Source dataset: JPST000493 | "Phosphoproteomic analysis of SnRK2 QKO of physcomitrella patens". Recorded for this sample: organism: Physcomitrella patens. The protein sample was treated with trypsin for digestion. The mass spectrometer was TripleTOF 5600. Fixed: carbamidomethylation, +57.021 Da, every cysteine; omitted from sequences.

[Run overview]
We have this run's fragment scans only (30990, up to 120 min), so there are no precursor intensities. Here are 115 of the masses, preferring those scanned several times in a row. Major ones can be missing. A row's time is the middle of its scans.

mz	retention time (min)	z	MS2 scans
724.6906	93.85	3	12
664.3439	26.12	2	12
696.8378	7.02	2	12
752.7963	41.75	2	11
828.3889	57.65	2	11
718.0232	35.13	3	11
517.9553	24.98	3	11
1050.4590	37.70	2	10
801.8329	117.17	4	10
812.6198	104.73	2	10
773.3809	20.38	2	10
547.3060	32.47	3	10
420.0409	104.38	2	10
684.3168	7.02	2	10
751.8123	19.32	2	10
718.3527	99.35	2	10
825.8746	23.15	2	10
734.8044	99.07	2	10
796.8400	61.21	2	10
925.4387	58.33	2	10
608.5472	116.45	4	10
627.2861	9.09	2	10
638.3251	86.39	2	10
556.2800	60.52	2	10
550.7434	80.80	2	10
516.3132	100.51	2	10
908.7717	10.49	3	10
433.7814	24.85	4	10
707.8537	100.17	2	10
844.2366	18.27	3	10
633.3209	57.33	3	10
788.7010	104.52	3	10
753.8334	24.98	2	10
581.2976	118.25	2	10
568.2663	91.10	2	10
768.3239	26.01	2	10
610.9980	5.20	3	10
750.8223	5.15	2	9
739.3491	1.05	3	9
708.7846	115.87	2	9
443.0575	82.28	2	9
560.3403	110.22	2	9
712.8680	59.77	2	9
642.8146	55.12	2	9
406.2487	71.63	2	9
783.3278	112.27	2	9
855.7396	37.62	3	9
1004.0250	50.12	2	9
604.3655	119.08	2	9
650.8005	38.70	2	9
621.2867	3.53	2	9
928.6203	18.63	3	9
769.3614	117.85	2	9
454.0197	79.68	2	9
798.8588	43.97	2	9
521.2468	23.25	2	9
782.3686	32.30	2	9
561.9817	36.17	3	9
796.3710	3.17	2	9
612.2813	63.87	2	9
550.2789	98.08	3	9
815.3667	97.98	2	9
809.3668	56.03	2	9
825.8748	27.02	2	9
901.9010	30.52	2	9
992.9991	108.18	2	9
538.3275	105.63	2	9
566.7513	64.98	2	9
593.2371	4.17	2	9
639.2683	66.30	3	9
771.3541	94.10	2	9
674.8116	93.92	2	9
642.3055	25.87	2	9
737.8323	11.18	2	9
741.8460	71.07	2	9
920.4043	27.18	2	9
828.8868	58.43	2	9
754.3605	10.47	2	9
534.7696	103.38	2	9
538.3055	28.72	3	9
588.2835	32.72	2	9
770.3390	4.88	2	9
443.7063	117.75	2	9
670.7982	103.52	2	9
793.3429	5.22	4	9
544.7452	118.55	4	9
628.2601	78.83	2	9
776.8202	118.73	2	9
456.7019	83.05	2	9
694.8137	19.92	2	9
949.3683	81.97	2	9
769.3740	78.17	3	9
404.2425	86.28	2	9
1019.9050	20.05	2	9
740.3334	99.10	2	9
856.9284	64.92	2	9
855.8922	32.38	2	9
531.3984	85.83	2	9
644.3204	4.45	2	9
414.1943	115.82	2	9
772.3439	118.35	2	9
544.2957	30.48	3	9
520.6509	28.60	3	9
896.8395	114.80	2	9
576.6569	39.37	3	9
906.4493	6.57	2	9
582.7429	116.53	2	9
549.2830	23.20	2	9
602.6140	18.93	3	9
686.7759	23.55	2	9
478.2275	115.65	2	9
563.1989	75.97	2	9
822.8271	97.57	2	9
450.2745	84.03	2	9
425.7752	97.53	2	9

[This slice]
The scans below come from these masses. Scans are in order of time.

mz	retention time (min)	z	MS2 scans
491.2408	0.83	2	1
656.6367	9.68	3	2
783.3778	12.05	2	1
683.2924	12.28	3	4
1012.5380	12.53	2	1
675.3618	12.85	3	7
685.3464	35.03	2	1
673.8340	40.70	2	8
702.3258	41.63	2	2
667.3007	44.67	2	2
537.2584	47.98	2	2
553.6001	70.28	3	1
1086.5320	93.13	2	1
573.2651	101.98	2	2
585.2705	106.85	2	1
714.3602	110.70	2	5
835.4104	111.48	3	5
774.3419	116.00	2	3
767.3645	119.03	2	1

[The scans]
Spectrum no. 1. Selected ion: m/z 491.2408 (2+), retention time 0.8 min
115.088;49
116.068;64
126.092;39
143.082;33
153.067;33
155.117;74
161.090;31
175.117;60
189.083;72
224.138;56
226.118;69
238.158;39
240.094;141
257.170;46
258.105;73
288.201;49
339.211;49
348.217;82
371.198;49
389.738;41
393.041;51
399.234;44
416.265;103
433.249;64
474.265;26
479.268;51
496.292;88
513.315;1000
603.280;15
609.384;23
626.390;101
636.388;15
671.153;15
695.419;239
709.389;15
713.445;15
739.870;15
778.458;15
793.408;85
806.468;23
Fragment matches:
* 175.117 = y1 +R
* 288.201 = y2 +L
* 416.265 = y3 +Q
* 513.315 = y4 +P
* 626.390 = y5 +L
* 793.408 = y6 +S(+79.97)
* 399.234 = y3-NH3
* 496.292 = y4-NH3
* 695.419 = y6-H3PO4
* 348.217 = y6-H3PO4^2
* 258.105 = b3-H3PO4
* 371.198 = b4-H3PO4
* 709.389 = b7-H3PO4
* 161.090 = a2
* 226.118 = int. PQ
Plausible peptides:
#1 STS(+79.97)LPQLR (confidence 0.99)

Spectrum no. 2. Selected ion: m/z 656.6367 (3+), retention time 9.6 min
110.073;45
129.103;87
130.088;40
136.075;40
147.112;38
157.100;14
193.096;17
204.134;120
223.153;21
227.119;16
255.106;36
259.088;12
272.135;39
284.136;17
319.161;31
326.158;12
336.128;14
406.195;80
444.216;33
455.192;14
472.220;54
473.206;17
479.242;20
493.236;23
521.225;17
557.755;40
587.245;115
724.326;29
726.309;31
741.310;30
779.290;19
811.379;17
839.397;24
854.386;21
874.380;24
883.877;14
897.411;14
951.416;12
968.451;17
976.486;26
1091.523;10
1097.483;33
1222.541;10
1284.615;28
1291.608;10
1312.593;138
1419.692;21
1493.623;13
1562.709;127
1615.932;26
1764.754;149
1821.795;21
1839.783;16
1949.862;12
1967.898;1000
Fragment matches:
* 147.112 = y1 +K
* 204.134 = y2 +G
* 319.161 = y3 +D
* 406.195 = y4 +S
* 521.225 = y5 +D
* 741.310 = y7 +GY
* 854.386 = y8 +L
* 272.135 = b2 +RD
* 472.220 = b4 +AE
* 587.245 = b5 +D
* 493.236 = b8^2 +RLE
* 557.755 = b9^2 +E
* 1284.615 = b11 +LG
* 1562.709 = b13 +YD
* 1764.754 = b15 +SD
* 1821.795 = b16 +G
* 129.103 = y1-H2O
* 130.088 = y1-NH3
* 897.411 = y16-H2O^2
* 255.106 = b2-NH3
* 455.192 = b4-NH3
* 726.309 = b6-NH3
* 839.397 = b7-NH3
* 968.451 = b8-NH3
* 1097.483 = b9-NH3
* 874.380 = b15-NH3^2
* 1967.898 = precursor
* 136.075 = imm Y
Plausible peptides:
#1 RDAEDRLEELGYDSDGK (confidence 0.99)

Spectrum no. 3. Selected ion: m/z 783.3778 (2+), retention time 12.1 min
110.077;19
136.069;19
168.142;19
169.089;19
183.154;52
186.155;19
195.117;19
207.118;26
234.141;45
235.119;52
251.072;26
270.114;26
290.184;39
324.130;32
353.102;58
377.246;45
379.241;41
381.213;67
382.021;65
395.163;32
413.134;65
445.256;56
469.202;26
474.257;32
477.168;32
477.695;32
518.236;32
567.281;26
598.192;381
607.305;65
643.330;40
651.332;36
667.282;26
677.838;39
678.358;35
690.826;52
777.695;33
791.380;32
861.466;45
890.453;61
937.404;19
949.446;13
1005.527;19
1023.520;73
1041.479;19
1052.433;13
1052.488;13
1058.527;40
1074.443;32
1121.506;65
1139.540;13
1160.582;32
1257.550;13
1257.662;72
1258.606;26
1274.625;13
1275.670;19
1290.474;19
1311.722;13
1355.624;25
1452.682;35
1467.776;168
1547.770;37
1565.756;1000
Fragment matches:
* 234.141 = y2 +SK
* 381.213 = y3 +F
* 607.305 = y5 +PE
* 1121.506 = y9
* 1355.624 = y11 +PH
* 1452.682 = y12 +P
* 445.256 = b4
* 1023.520 = y9-H3PO4
* 1160.582 = y10-H3PO4
* 1257.662 = y11-H3PO4
* 677.838 = y12-H3PO4^2
* 290.184 = b3-H2O
* 861.466 = b8-H3PO4
* 1565.756 = precursor
Plausible peptides:
#1 LPPHPHS(+79.97)LPEFSK (confidence 0.99)

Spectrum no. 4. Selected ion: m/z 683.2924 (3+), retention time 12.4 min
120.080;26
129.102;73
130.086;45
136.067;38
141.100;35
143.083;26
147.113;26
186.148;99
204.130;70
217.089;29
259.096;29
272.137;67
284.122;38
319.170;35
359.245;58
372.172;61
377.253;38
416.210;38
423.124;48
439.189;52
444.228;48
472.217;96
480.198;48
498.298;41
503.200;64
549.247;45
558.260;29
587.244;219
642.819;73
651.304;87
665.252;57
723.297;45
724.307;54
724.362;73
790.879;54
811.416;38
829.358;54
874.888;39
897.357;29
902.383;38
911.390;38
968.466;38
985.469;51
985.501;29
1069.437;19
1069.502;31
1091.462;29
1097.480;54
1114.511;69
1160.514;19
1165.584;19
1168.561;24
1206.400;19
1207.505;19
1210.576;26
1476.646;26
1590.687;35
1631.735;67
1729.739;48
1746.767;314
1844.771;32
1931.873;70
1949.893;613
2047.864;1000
Compared with scan 2, this peptide measures about 79.97 Da heavier. The peaks in common include that scan's b2, b4, b5 and y1.
Fragment matches:
* 147.113 = y1 +K
* 272.137 = b2 +RD
* 472.217 = b4 +AE
* 587.244 = b5 +D
* 372.172 = b6^2 +R
* 985.469 = b8 +LE
* 1114.511 = b9 +E
* 642.819 = b11^2 +LG
* 1729.739 = b14 +YDS(+79.97)
* 129.102 = y1-H2O
* 130.086 = y1-NH3
* 723.297 = y7-H3PO4
* 1097.480 = b9-NH3
* 549.247 = b9-NH3^2
* 1210.576 = b10-NH3
* 1631.735 = b14-H3PO4
* 1746.767 = b15-H3PO4
* 902.383 = b16-H3PO4^2
* 2047.864 = precursor
Plausible peptides:
#1 RDAEDRLEELGYDS(+79.97)DGK (confidence 0.99)

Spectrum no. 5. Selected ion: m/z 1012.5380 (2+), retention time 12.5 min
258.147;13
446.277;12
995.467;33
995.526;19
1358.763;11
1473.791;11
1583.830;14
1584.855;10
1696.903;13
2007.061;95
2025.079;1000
Fragment matches:
* 258.147 = y2-H2O
Plausible peptides:
#1 QVTLGFVDLLRDDYIEK (confidence 0.60)
#2 none of these (confidence 0.40)

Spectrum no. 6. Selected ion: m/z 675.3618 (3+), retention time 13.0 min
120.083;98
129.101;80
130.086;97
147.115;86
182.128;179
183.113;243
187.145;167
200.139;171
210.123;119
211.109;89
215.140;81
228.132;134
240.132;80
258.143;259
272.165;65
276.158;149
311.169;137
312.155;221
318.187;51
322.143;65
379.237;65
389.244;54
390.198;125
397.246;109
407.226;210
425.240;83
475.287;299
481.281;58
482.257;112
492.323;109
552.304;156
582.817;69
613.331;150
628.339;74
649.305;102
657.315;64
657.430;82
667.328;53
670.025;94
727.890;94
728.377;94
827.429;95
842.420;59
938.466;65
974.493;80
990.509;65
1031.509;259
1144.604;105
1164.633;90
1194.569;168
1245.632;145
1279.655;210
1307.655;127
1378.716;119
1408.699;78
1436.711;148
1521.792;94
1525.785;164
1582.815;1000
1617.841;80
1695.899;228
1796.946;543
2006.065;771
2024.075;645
Fragment matches:
* 147.115 = y1 +K
* 276.158 = y2 +E
* 389.244 = y3 +I
* 552.304 = y4 +Y
* 667.328 = y5 +D
* 938.466 = y7 +RD
* 1164.633 = y9 +LL
* 582.817 = y9^2
* 1279.655 = y10 +D
* 1378.716 = y11 +V
* 1525.785 = y12 +F
* 1582.815 = y13 +G
* 1695.899 = y14 +L
* 1796.946 = y15 +T
* 228.132 = b2 +QV
* 129.101 = y1-H2O
* 130.086 = y1-NH3
* 258.143 = y2-H2O
* 210.123 = b2-H2O
* 211.109 = b2-NH3
* 311.169 = b3-H2O
* 312.155 = b3-NH3
* 425.240 = b4-NH3
* 481.281 = b5-H2O
* 482.257 = b5-NH3
* 628.339 = b6-H2O
* 727.890 = b13-H2O^2
* 728.377 = b13-NH3^2
* 1617.841 = b14-H2O
* 200.139 = a2
* 2024.075 = precursor
* 187.145 = int. TL-CO
* 215.140 = int. TL
* 120.083 = imm F
Plausible peptides:
#1 QVTLGFVDLLRDDYIEK (confidence 0.99)

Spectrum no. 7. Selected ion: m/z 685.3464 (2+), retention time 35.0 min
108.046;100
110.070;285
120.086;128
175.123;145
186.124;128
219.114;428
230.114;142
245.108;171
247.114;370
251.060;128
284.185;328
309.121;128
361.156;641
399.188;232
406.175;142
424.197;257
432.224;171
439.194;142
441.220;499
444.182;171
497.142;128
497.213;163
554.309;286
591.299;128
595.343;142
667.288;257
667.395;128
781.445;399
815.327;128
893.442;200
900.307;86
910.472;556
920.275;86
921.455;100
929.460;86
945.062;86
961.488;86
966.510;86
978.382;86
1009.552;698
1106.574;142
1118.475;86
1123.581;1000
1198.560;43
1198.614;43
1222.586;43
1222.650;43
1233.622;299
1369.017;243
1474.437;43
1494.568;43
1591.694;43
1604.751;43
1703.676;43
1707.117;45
Fragment matches:
* 175.123 = y1 +R
* 441.220 = y3 +HE
* 554.309 = y4 +I
* 667.395 = y5 +L
* 781.445 = y6 +N
* 910.472 = y7 +E
* 1009.552 = y8 +V
* 1123.581 = y9 +N
* 1222.650 = y10 +V
* 247.114 = b2 +M(+15.99)V
* 361.156 = b3 +N
* 929.460 = b8
* 424.197 = y3-NH3
* 893.442 = y7-NH3
* 1106.574 = y9-NH3
* 219.114 = a2
* 110.070 = imm H
Plausible peptides:
#1 M(+15.99)VNVENLIHER (confidence 0.99)

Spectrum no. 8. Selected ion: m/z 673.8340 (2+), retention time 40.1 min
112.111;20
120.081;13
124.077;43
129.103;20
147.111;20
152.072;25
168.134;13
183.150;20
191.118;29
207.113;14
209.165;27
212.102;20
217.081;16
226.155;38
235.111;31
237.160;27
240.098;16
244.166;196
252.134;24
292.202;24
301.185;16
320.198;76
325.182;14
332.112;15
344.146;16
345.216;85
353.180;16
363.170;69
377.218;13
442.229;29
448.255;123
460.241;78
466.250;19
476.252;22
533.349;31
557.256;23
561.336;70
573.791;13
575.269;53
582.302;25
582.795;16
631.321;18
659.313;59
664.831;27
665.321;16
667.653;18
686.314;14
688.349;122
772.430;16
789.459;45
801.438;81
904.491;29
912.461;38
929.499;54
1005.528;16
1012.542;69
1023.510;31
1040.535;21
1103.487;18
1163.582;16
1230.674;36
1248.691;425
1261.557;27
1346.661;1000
Fragment matches:
* 147.111 = y1 +K
* 244.166 = y2 +P
* 345.216 = y3 +T
* 801.438 = y7
* 1103.487 = b9
* 129.103 = y1-H2O
* 226.155 = y2-H2O
* 664.831 = precursor-H2O^2
* 665.321 = precursor-NH3^2
* 1346.661 = precursor
Plausible peptides:
#1 EREMDLDLTPK (confidence 0.75)
#2 EREMLDDLTPK (confidence 0.05)
#3 EREMDLLDTPK (confidence 0.05)
The peaks leave doubt about the order of one residue pair.

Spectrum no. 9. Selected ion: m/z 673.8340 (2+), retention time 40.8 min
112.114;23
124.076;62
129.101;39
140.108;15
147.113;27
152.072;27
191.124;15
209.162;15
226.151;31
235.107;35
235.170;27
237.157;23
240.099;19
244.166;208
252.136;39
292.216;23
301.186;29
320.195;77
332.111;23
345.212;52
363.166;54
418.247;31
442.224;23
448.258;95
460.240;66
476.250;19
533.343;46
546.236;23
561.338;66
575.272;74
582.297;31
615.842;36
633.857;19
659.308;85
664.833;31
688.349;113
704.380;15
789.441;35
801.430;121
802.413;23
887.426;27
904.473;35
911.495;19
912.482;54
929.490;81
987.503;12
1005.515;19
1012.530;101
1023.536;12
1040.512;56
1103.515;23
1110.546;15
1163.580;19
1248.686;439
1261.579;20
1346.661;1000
Fragment matches:
* 147.113 = y1 +K
* 244.166 = y2 +P
* 345.212 = y3 +T
* 801.430 = y7
* 546.236 = b4
* 1103.515 = b9
* 129.101 = y1-H2O
* 664.833 = precursor-H2O^2
* 1346.661 = precursor
Plausible peptides:
#1 EREMDLDLTPK (confidence 0.60)
#2 EREMDLLDTPK (confidence 0.25)
#3 none of these (confidence 0.15)
The peaks leave doubt about the order of one residue pair.

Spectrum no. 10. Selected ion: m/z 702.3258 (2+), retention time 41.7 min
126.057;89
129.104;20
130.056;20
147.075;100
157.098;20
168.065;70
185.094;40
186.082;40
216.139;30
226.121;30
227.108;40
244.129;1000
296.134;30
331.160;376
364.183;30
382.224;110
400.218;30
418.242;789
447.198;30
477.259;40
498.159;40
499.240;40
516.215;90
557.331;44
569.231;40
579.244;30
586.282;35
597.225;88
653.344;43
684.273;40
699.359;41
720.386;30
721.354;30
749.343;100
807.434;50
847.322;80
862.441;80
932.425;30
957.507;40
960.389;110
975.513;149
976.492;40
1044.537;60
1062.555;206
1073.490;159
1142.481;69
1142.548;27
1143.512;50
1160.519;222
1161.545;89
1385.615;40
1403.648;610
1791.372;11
Fragment matches:
* 147.075 = y1 +Q
* 244.129 = y2 +P
* 331.160 = y3 +S
* 557.331 = y5 +LL
* 720.386 = y6 +Y
* 807.434 = y7 +S
* 498.159 = b4
* 597.225 = b5 +V
* 847.322 = b7 +SY
* 960.389 = b8 +L
* 1073.490 = b9 +L
* 1160.519 = b10 +S
* 586.282 = b6-H3PO4
* 749.343 = b7-H3PO4
* 862.441 = b8-H3PO4
* 975.513 = b9-H3PO4
* 1062.555 = b10-H3PO4
* 1143.512 = b10-NH3
* 569.231 = a5
* 653.344 = precursor-H3PO4^2
* 1403.648 = precursor
* 157.098 = int. SP-CO
* 185.094 = int. SP
Plausible peptides:
#1 SKS(+79.97)DVSYLLSPQ (confidence 0.75)
#2 S(+79.97)KSDVSYLLSPQ (confidence 0.20)
The doubt is over which residue is modified.

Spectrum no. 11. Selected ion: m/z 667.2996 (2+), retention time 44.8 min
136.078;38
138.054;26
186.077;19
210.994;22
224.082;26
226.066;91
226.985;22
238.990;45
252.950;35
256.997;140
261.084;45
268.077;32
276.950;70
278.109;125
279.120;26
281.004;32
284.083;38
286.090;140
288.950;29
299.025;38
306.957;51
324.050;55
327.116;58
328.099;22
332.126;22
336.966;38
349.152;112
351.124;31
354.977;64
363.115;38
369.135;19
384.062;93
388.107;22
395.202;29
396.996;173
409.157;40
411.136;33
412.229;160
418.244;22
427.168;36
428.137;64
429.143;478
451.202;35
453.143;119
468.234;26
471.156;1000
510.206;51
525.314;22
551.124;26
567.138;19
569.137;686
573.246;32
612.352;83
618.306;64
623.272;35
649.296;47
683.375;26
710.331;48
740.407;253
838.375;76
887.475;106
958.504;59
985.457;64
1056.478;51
Fragment matches:
* 510.206 = y4
* 710.331 = y6 +SL
* 838.375 = y8 +GA
* 985.457 = y9 +F
* 1056.478 = y10 +A
* 278.109 = b2 +YN
* 349.152 = b3 +A
* 412.229 = y4-H3PO4
* 525.314 = y5-H3PO4
* 612.352 = y6-H3PO4
* 683.375 = y7-H3PO4
* 740.407 = y8-H3PO4
* 887.475 = y9-H3PO4
* 958.504 = y10-H3PO4
* 261.084 = b2-NH3
* 332.126 = b3-NH3
* 618.306 = precursor-H3PO4^2
* 136.078 = imm Y
Plausible peptides:
#1 YNAFGASLPS(+79.97)AR (confidence 0.99)

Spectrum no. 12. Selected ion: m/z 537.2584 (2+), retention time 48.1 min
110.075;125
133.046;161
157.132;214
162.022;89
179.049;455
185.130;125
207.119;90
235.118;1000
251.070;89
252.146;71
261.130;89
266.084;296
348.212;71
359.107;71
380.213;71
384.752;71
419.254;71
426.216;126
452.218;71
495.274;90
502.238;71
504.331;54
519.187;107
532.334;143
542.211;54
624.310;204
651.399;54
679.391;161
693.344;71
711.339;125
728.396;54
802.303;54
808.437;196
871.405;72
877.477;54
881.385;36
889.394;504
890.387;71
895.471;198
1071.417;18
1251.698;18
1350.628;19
Fragment matches:
* 179.049 = y1 +C
* 266.084 = y2 +S
* 889.394 = y7
* 185.130 = b2 +AL
* 532.334 = b5 +PHL
* 679.391 = b6 +F
* 808.437 = b7 +E
* 895.471 = b8 +S
* 877.477 = b8-H2O
* 157.132 = a2
* 504.331 = a5
* 651.399 = a6
* 495.274 = int. PHLF
Plausible peptides:
#1 ALPHLFESC (confidence 0.99)

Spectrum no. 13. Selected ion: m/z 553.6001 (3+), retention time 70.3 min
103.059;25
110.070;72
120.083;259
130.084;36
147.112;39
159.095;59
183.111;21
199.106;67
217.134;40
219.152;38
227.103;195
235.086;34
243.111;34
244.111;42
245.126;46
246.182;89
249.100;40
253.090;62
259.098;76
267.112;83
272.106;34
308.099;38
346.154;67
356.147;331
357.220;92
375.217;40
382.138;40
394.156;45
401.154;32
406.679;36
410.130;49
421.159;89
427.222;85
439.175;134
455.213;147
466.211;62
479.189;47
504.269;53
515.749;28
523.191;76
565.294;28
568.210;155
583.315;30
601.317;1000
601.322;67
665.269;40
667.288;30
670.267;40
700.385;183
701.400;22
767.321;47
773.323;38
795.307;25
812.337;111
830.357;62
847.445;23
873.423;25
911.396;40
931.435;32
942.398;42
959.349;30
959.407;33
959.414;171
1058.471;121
Fragment matches:
* 147.112 = y1 +K
* 246.182 = y2 +V
* 375.217 = y3 +E
* 504.269 = y4 +E
* 601.317 = y5 +P
* 700.385 = y6 +V
* 847.445 = y7 +F
* 439.175 = b3 +WDH
* 568.210 = b4 +E
* 665.269 = b5 +P
* 812.337 = b6 +F
* 406.679 = b6^2
* 959.407 = b7 +F
* 1058.471 = b8 +V
* 130.084 = y1-NH3
* 583.315 = y5-H2O
* 421.159 = b3-H2O
* 159.095 = a1
* 199.106 = int. EP-CO
* 227.103 = int. EP
* 356.147 = int. PEE
* 382.138 = int. DHE
* 455.213 = int. VPEE
* 479.189 = int. DHEP
* 110.070 = imm H
* 120.083 = imm F
Plausible peptides:
#1 WDHEPFFVPEEVK (confidence 0.99)

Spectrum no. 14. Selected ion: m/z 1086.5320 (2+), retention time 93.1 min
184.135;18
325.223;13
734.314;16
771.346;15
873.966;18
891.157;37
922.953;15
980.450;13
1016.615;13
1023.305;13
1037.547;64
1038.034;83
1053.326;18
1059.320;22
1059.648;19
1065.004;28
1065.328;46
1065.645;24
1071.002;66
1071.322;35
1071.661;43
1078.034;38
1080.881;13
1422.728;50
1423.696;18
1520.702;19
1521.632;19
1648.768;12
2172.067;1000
Fragment matches:
* 1520.702 = y15
* 1648.768 = y16 +K
* 922.953 = y18^2 +PV
* 1422.728 = y15-H3PO4
* 873.966 = y18-H3PO4^2
* 1037.547 = precursor-H3PO4^2
* 1078.034 = precursor-NH3^2
* 2172.067 = precursor
Plausible peptides:
#1 GGVNPVKPGTNQPGTLQGGGT(+79.97)R (confidence 0.30)
#2 GGVNPVKPGTNQPGT(+79.97)LQGGGTR (confidence 0.20)
#3 GGVNPVKPGT(+79.97)NQPGTLQGGGTR (confidence 0.10)
#4 none of these (confidence 0.40)
The doubt is over which residue is modified.

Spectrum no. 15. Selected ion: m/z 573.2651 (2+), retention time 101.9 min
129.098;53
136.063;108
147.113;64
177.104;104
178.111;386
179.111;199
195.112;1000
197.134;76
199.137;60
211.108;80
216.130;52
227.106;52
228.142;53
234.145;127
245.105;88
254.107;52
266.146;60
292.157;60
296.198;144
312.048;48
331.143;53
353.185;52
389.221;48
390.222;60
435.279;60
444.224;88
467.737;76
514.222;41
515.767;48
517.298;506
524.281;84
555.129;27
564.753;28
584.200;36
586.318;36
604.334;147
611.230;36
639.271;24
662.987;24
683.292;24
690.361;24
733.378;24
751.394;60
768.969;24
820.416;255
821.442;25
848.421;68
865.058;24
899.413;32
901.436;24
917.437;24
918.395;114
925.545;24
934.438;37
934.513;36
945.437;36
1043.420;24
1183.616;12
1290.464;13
Fragment matches:
* 147.113 = y1 +K
* 234.145 = y2 +S
* 517.298 = y5 +PSV
* 604.334 = y6 +S
* 751.394 = y7 +F
* 918.395 = y8 +S(+79.97)
* 216.130 = y2-H2O
* 586.318 = y6-H2O
* 733.378 = y7-H2O
* 820.416 = y8-H3PO4
* 467.737 = y9-H3PO4^2
* 211.108 = b2-NH3
* 444.224 = b4-H3PO4
* 611.230 = b5-H2O
* 901.436 = b9-H3PO4
* 524.281 = precursor-H3PO4^2
* 564.753 = precursor-NH3^2
Plausible peptides:
#1 LNS(+79.97)FSPSVSK (confidence 0.99)

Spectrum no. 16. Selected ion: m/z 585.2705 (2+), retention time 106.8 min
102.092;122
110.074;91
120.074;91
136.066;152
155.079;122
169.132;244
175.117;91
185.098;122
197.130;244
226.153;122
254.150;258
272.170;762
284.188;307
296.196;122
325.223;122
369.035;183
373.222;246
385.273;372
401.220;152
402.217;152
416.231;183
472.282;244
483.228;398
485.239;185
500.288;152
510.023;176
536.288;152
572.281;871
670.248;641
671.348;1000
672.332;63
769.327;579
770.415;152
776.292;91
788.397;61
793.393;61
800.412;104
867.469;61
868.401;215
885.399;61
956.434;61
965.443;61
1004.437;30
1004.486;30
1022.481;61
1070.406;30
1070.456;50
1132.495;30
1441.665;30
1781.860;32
Fragment matches:
* 175.117 = y1 +R
* 272.170 = y2 +P
* 416.231 = y4 +GS
* 670.248 = y6 +SS(+79.97)
* 769.327 = y7 +V
* 868.401 = y8 +V
* 965.443 = y9 +P
* 483.228 = y9^2
* 1022.481 = y10 +G
* 401.220 = b4
* 500.288 = b5 +V
* 485.239 = y5-H3PO4
* 572.281 = y6-H3PO4
* 671.348 = y7-H3PO4
* 770.415 = y8-H3PO4
* 867.469 = y9-H3PO4
* 1004.437 = y10-H2O
* 373.222 = a4
* 536.288 = precursor-H3PO4^2
* 197.130 = int. PV
* 254.150 = int. GPV
* 296.196 = int. PVV
Plausible peptides:
#1 FGPVVSS(+79.97)GSPR (confidence 0.60)
#2 FGPVVSSGS(+79.97)PR (confidence 0.35)
The doubt is over which residue is modified.

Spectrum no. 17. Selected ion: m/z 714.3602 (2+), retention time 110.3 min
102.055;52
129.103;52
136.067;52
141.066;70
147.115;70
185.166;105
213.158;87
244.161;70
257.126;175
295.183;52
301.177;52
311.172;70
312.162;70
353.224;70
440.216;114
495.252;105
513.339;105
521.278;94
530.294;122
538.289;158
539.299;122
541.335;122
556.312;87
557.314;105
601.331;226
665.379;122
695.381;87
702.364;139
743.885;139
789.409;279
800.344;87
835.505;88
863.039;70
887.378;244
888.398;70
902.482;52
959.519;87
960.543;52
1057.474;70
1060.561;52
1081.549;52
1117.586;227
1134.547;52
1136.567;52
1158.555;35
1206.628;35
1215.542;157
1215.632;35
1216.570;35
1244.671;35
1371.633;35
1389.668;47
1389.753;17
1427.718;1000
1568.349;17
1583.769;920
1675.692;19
Fragment matches:
* 147.115 = y1 +K
* 800.344 = y8
* 887.378 = y9 +S
* 1057.474 = y11 +GI
* 1158.555 = y12 +T
* 1215.542 = y13 +G
* 213.158 = b2 +LV
* 541.335 = b6
* 530.294 = y6-H3PO4
* 601.331 = y7-H3PO4
* 702.364 = y8-H3PO4
* 789.409 = y9-H3PO4
* 902.482 = y10-H3PO4
* 959.519 = y11-H3PO4
* 1060.561 = y12-H3PO4
* 1117.586 = y13-H3PO4
* 353.224 = b4-H2O
* 185.166 = a2
* 665.379 = precursor-H3PO4^2
Plausible peptides:
#1 LVGTGISTAGS(+79.97)TGVK (confidence 0.65)
#2 LVGTGISTAGST(+79.97)GVK (confidence 0.35)
The doubt is over which residue is modified.

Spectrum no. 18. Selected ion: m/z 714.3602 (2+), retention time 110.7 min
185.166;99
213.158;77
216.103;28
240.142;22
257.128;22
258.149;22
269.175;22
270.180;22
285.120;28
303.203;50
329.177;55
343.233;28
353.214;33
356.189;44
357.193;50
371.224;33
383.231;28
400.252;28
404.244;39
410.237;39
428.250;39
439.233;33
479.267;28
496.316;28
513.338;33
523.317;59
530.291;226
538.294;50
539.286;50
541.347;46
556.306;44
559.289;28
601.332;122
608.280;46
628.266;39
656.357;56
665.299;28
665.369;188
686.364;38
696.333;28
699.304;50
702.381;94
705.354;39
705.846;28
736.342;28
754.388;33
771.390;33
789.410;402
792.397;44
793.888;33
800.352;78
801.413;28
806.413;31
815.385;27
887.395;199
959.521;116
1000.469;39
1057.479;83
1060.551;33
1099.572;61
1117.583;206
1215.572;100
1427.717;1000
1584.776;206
Fragment matches:
* 303.203 = y3 +GVK
* 404.244 = y4 +T
* 628.266 = y6 +GS(+79.97)
* 699.304 = y7 +A
* 800.352 = y8 +T
* 887.395 = y9 +S
* 1000.469 = y10 +I
* 1057.479 = y11 +G
* 1215.572 = y13 +GT
* 608.280 = y13^2
* 213.158 = b2 +LV
* 270.180 = b3 +G
* 371.224 = b4 +T
* 428.250 = b5 +G
* 530.291 = y6-H3PO4
* 601.332 = y7-H3PO4
* 702.381 = y8-H3PO4
* 789.410 = y9-H3PO4
* 959.521 = y11-H3PO4
* 1060.551 = y12-H3PO4
* 1117.583 = y13-H3PO4
* 559.289 = y13-H3PO4^2
* 353.214 = b4-H2O
* 410.237 = b5-H2O
* 523.317 = b6-H2O
* 185.166 = a2
* 343.233 = a4
* 400.252 = a5
* 665.369 = precursor-H3PO4^2
* 705.354 = precursor-H2O^2
* 705.846 = precursor-NH3^2
Plausible peptides:
#1 LVGTGISTAGS(+79.97)TGVK (confidence 0.90)
#2 LVGTGISTAGST(+79.97)GVK (confidence 0.10)
The doubt is over which residue is modified.

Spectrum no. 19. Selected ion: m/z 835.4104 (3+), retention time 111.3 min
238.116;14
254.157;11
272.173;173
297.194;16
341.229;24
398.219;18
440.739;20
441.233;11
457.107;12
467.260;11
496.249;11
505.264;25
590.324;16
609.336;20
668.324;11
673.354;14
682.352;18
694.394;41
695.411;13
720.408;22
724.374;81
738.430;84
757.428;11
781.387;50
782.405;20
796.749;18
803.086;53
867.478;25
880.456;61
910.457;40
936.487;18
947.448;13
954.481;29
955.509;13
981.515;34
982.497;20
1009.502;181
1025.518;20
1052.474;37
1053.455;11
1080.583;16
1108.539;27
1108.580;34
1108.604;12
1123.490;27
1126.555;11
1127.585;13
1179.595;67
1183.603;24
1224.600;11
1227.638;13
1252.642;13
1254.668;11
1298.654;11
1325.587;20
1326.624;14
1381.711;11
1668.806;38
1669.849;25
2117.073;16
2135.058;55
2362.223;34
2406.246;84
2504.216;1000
Fragment matches:
* 272.173 = y2 +PR
* 668.324 = y5 +KTS(+79.97)
* 1052.474 = y9
* 1325.587 = y12 +TTA
* 341.229 = b3 +RLA
* 609.336 = b6 +GPN
* 724.374 = b7 +D
* 781.387 = b8 +G
* 880.456 = b9 +V
* 440.739 = b9^2
* 1009.502 = b10 +E
* 505.264 = b10^2
* 1108.580 = b11 +V
* 1179.595 = b12 +A
* 1381.711 = b14 +TT
* 1668.806 = b17 +ASE
* 738.430 = y7-H3PO4
* 867.478 = y8-H3PO4
* 947.448 = y8-H2O
* 1025.518 = y10-H3PO4
* 1227.638 = y12-H3PO4
* 1298.654 = y13-H3PO4
* 496.249 = b10-H2O^2
* 682.352 = b14-H2O^2
* 910.457 = b19-NH3^2
* 2135.058 = b22-H3PO4
* 981.515 = a10
* 1080.583 = a11
* 2504.216 = precursor
Plausible peptides:
#1 RLAGPNDGVEVATTASEPAKTS(+79.97)PR (confidence 0.95)
#2 RLAGPNDGVEVATTASEPAKT(+79.97)SPR (confidence 0.05)
The doubt is over which residue is modified.

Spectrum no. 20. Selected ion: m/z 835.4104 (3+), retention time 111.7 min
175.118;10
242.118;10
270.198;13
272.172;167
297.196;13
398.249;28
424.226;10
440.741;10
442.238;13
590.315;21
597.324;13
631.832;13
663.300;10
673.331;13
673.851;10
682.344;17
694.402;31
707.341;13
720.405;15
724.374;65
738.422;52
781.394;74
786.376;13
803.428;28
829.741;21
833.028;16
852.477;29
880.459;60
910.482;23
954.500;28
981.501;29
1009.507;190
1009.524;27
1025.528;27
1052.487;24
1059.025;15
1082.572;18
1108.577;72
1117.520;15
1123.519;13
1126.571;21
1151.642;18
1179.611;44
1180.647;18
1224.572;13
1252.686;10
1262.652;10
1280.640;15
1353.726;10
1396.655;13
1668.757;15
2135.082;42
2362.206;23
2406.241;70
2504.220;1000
Same precursor as scan 19 and at about the same time. Recurring here: that scan's b8, b9, b9^2, b10, b11, b12, y2 and y9.
Fragment matches:
* 175.118 = y1 +R
* 272.172 = y2 +P
* 1052.487 = y9
* 1123.519 = y10 +A
* 1224.572 = y11 +T
* 663.300 = y12^2 +T
* 1396.655 = y13 +A
* 398.249 = b4
* 724.374 = b7 +PND
* 781.394 = b8 +G
* 880.459 = b9 +V
* 440.741 = b9^2
* 1009.507 = b10 +E
* 1108.577 = b11 +V
* 1179.611 = b12 +A
* 590.315 = b12^2
* 1280.640 = b13 +T
* 442.238 = y4-H3PO4
* 738.422 = y7-H3PO4
* 954.500 = y9-H3PO4
* 1025.528 = y10-H3PO4
* 1126.571 = y11-H3PO4
* 707.341 = b7-NH3
* 1262.652 = b13-H2O
* 631.832 = b13-H2O^2
* 682.344 = b14-H2O^2
* 2135.082 = b22-H3PO4
* 829.741 = precursor-NH3^3
* 2504.220 = precursor
Plausible peptides:
#1 RLAGPNDGVEVATTASEPAKTS(+79.97)PR (confidence 0.90)
#2 RLAGPNDGVEVATTASEPAKT(+79.97)SPR (confidence 0.05)
The doubt is over which residue is modified.

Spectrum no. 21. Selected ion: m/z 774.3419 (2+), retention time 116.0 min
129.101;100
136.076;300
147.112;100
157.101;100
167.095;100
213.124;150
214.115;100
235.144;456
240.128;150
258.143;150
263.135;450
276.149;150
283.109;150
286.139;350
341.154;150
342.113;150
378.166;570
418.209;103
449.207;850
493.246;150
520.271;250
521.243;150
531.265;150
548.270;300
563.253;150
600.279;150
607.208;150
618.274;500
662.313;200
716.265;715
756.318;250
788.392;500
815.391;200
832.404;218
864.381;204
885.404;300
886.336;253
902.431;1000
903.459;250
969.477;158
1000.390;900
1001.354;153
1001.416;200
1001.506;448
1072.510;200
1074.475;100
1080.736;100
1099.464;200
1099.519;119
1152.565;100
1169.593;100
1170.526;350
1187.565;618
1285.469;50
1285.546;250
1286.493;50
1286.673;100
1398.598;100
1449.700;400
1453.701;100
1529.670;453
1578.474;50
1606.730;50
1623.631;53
Fragment matches:
* 342.113 = y2 +S(+79.97)R
* 716.265 = y6
* 1000.390 = y9 +NGI
* 1099.464 = y10 +V
* 1170.526 = y11 +A
* 1285.546 = y12 +D
* 263.135 = b2 +YV
* 378.166 = b3 +D
* 449.207 = b4 +A
* 548.270 = b5 +V
* 662.313 = b6 +N
* 832.404 = b8 +GI
* 618.274 = y6-H3PO4
* 788.392 = y8-H3PO4
* 1001.506 = y10-H3PO4
* 1187.565 = y12-H3PO4
* 815.391 = b8-NH3
* 902.431 = b9-NH3
* 235.144 = a2
* 520.271 = a5
* 258.143 = int. GIS
* 286.139 = int. VDA
* 136.076 = imm Y
Plausible peptides:
#1 YVDAVNGISETGS(+79.97)R (confidence 0.55)
#2 YVDAVNGISET(+79.97)GSR (confidence 0.35)
#3 YVDAVNGIS(+79.97)ETGSR (confidence 0.05)
The doubt is over which residue is modified.

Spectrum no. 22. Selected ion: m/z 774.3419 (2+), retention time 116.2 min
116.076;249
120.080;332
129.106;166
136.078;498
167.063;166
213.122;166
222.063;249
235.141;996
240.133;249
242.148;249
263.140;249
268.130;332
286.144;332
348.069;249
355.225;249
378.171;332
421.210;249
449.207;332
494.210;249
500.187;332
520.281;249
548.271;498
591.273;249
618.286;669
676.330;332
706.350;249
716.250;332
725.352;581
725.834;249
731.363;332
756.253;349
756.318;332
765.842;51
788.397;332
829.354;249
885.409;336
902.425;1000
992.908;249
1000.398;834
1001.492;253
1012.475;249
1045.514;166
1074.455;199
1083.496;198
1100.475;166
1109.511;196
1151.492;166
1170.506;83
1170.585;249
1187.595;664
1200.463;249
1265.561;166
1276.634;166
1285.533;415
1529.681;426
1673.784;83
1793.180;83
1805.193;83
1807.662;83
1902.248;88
Fragment matches:
* 500.187 = y4
* 716.250 = y6 +SE
* 829.354 = y7 +I
* 1000.398 = y9 +NG
* 1170.506 = y11 +AV
* 1285.533 = y12 +D
* 263.140 = b2 +YV
* 378.171 = b3 +D
* 449.207 = b4 +A
* 548.271 = b5 +V
* 618.286 = y6-H3PO4
* 731.363 = y7-H3PO4
* 788.397 = y8-H3PO4
* 1001.492 = y10-H3PO4
* 902.425 = b9-NH3
* 235.141 = a2
* 421.210 = a4
* 725.352 = precursor-H3PO4^2
* 765.842 = precursor-NH3^2
* 136.078 = imm Y
Plausible peptides:
#1 YVDAVNGISETGS(+79.97)R (confidence 0.70)
#2 YVDAVNGISET(+79.97)GSR (confidence 0.25)
The doubt is over which residue is modified.

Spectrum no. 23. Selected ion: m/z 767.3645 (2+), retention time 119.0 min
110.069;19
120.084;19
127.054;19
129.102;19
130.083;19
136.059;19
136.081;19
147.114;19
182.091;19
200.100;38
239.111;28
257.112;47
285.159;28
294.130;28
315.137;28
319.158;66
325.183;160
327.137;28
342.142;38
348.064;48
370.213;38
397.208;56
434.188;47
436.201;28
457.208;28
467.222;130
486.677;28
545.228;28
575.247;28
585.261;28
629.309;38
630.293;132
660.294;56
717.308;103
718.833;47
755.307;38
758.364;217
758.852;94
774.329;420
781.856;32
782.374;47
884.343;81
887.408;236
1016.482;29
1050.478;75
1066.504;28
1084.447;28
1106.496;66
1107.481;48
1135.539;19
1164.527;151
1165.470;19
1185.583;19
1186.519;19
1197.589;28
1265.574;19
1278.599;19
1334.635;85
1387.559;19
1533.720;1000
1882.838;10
Fragment matches:
* 147.114 = y1 +K
* 319.158 = y3 +GD
* 434.188 = y4 +D
* 660.294 = y6 +PE
* 717.308 = y7 +G
* 774.329 = y8 +G
* 887.408 = y9 +I
* 1050.478 = y10 +Y
* 1164.527 = y11 +N
* 1334.635 = y13 +GI
* 200.100 = b2 +QA
* 370.213 = b4 +GI
* 129.102 = y1-H2O
* 545.228 = y5-H2O
* 182.091 = b2-H2O
* 239.111 = b3-H2O
* 467.222 = b5-NH3
* 629.309 = b6-H2O
* 630.293 = b6-NH3
* 758.364 = precursor-H2O^2
* 758.852 = precursor-NH3^2
* 1533.720 = precursor
* 285.159 = int. GIN
Plausible peptides:
#1 QAGINYIGGPEDGDK (confidence 0.50)
#2 QAGINYLGGPEDGDK (confidence 0.50)
These differ only by I and L, which have the same mass.

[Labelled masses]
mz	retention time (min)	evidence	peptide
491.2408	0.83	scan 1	STS(+79.97)LPQLR
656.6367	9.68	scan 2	RDAEDRLEELGYDSDGK
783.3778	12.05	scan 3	LPPHPHS(+79.97)LPEFSK
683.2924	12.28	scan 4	RDAEDRLEELGYDS(+79.97)DGK
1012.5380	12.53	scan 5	QVTLGFVDLLRDDYIEK (uncertain)
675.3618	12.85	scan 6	QVTLGFVDLLRDDYIEK
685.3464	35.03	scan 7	M(+15.99)VNVENLIHER
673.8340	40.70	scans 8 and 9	EREMDLDLTPK (uncertain)
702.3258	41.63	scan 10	SKS(+79.97)DVSYLLSPQ (site uncertain)
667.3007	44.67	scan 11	YNAFGASLPS(+79.97)AR
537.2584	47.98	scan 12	ALPHLFESC
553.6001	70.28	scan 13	WDHEPFFVPEEVK
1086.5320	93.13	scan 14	GGVNPVKPGTNQPGTLQGGGT(+79.97)R (only a guess)
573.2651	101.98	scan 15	LNS(+79.97)FSPSVSK
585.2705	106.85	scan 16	FGPVVSS(+79.97)GSPR (site uncertain)
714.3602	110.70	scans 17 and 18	LVGTGISTAGS(+79.97)TGVK (site uncertain)
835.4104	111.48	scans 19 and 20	RLAGPNDGVEVATTASEPAKTS(+79.97)PR (site uncertain)
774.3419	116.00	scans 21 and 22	YVDAVNGISETGS(+79.97)R (site uncertain)
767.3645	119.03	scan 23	QAGINYIGGPEDGDK (I or L uncertain)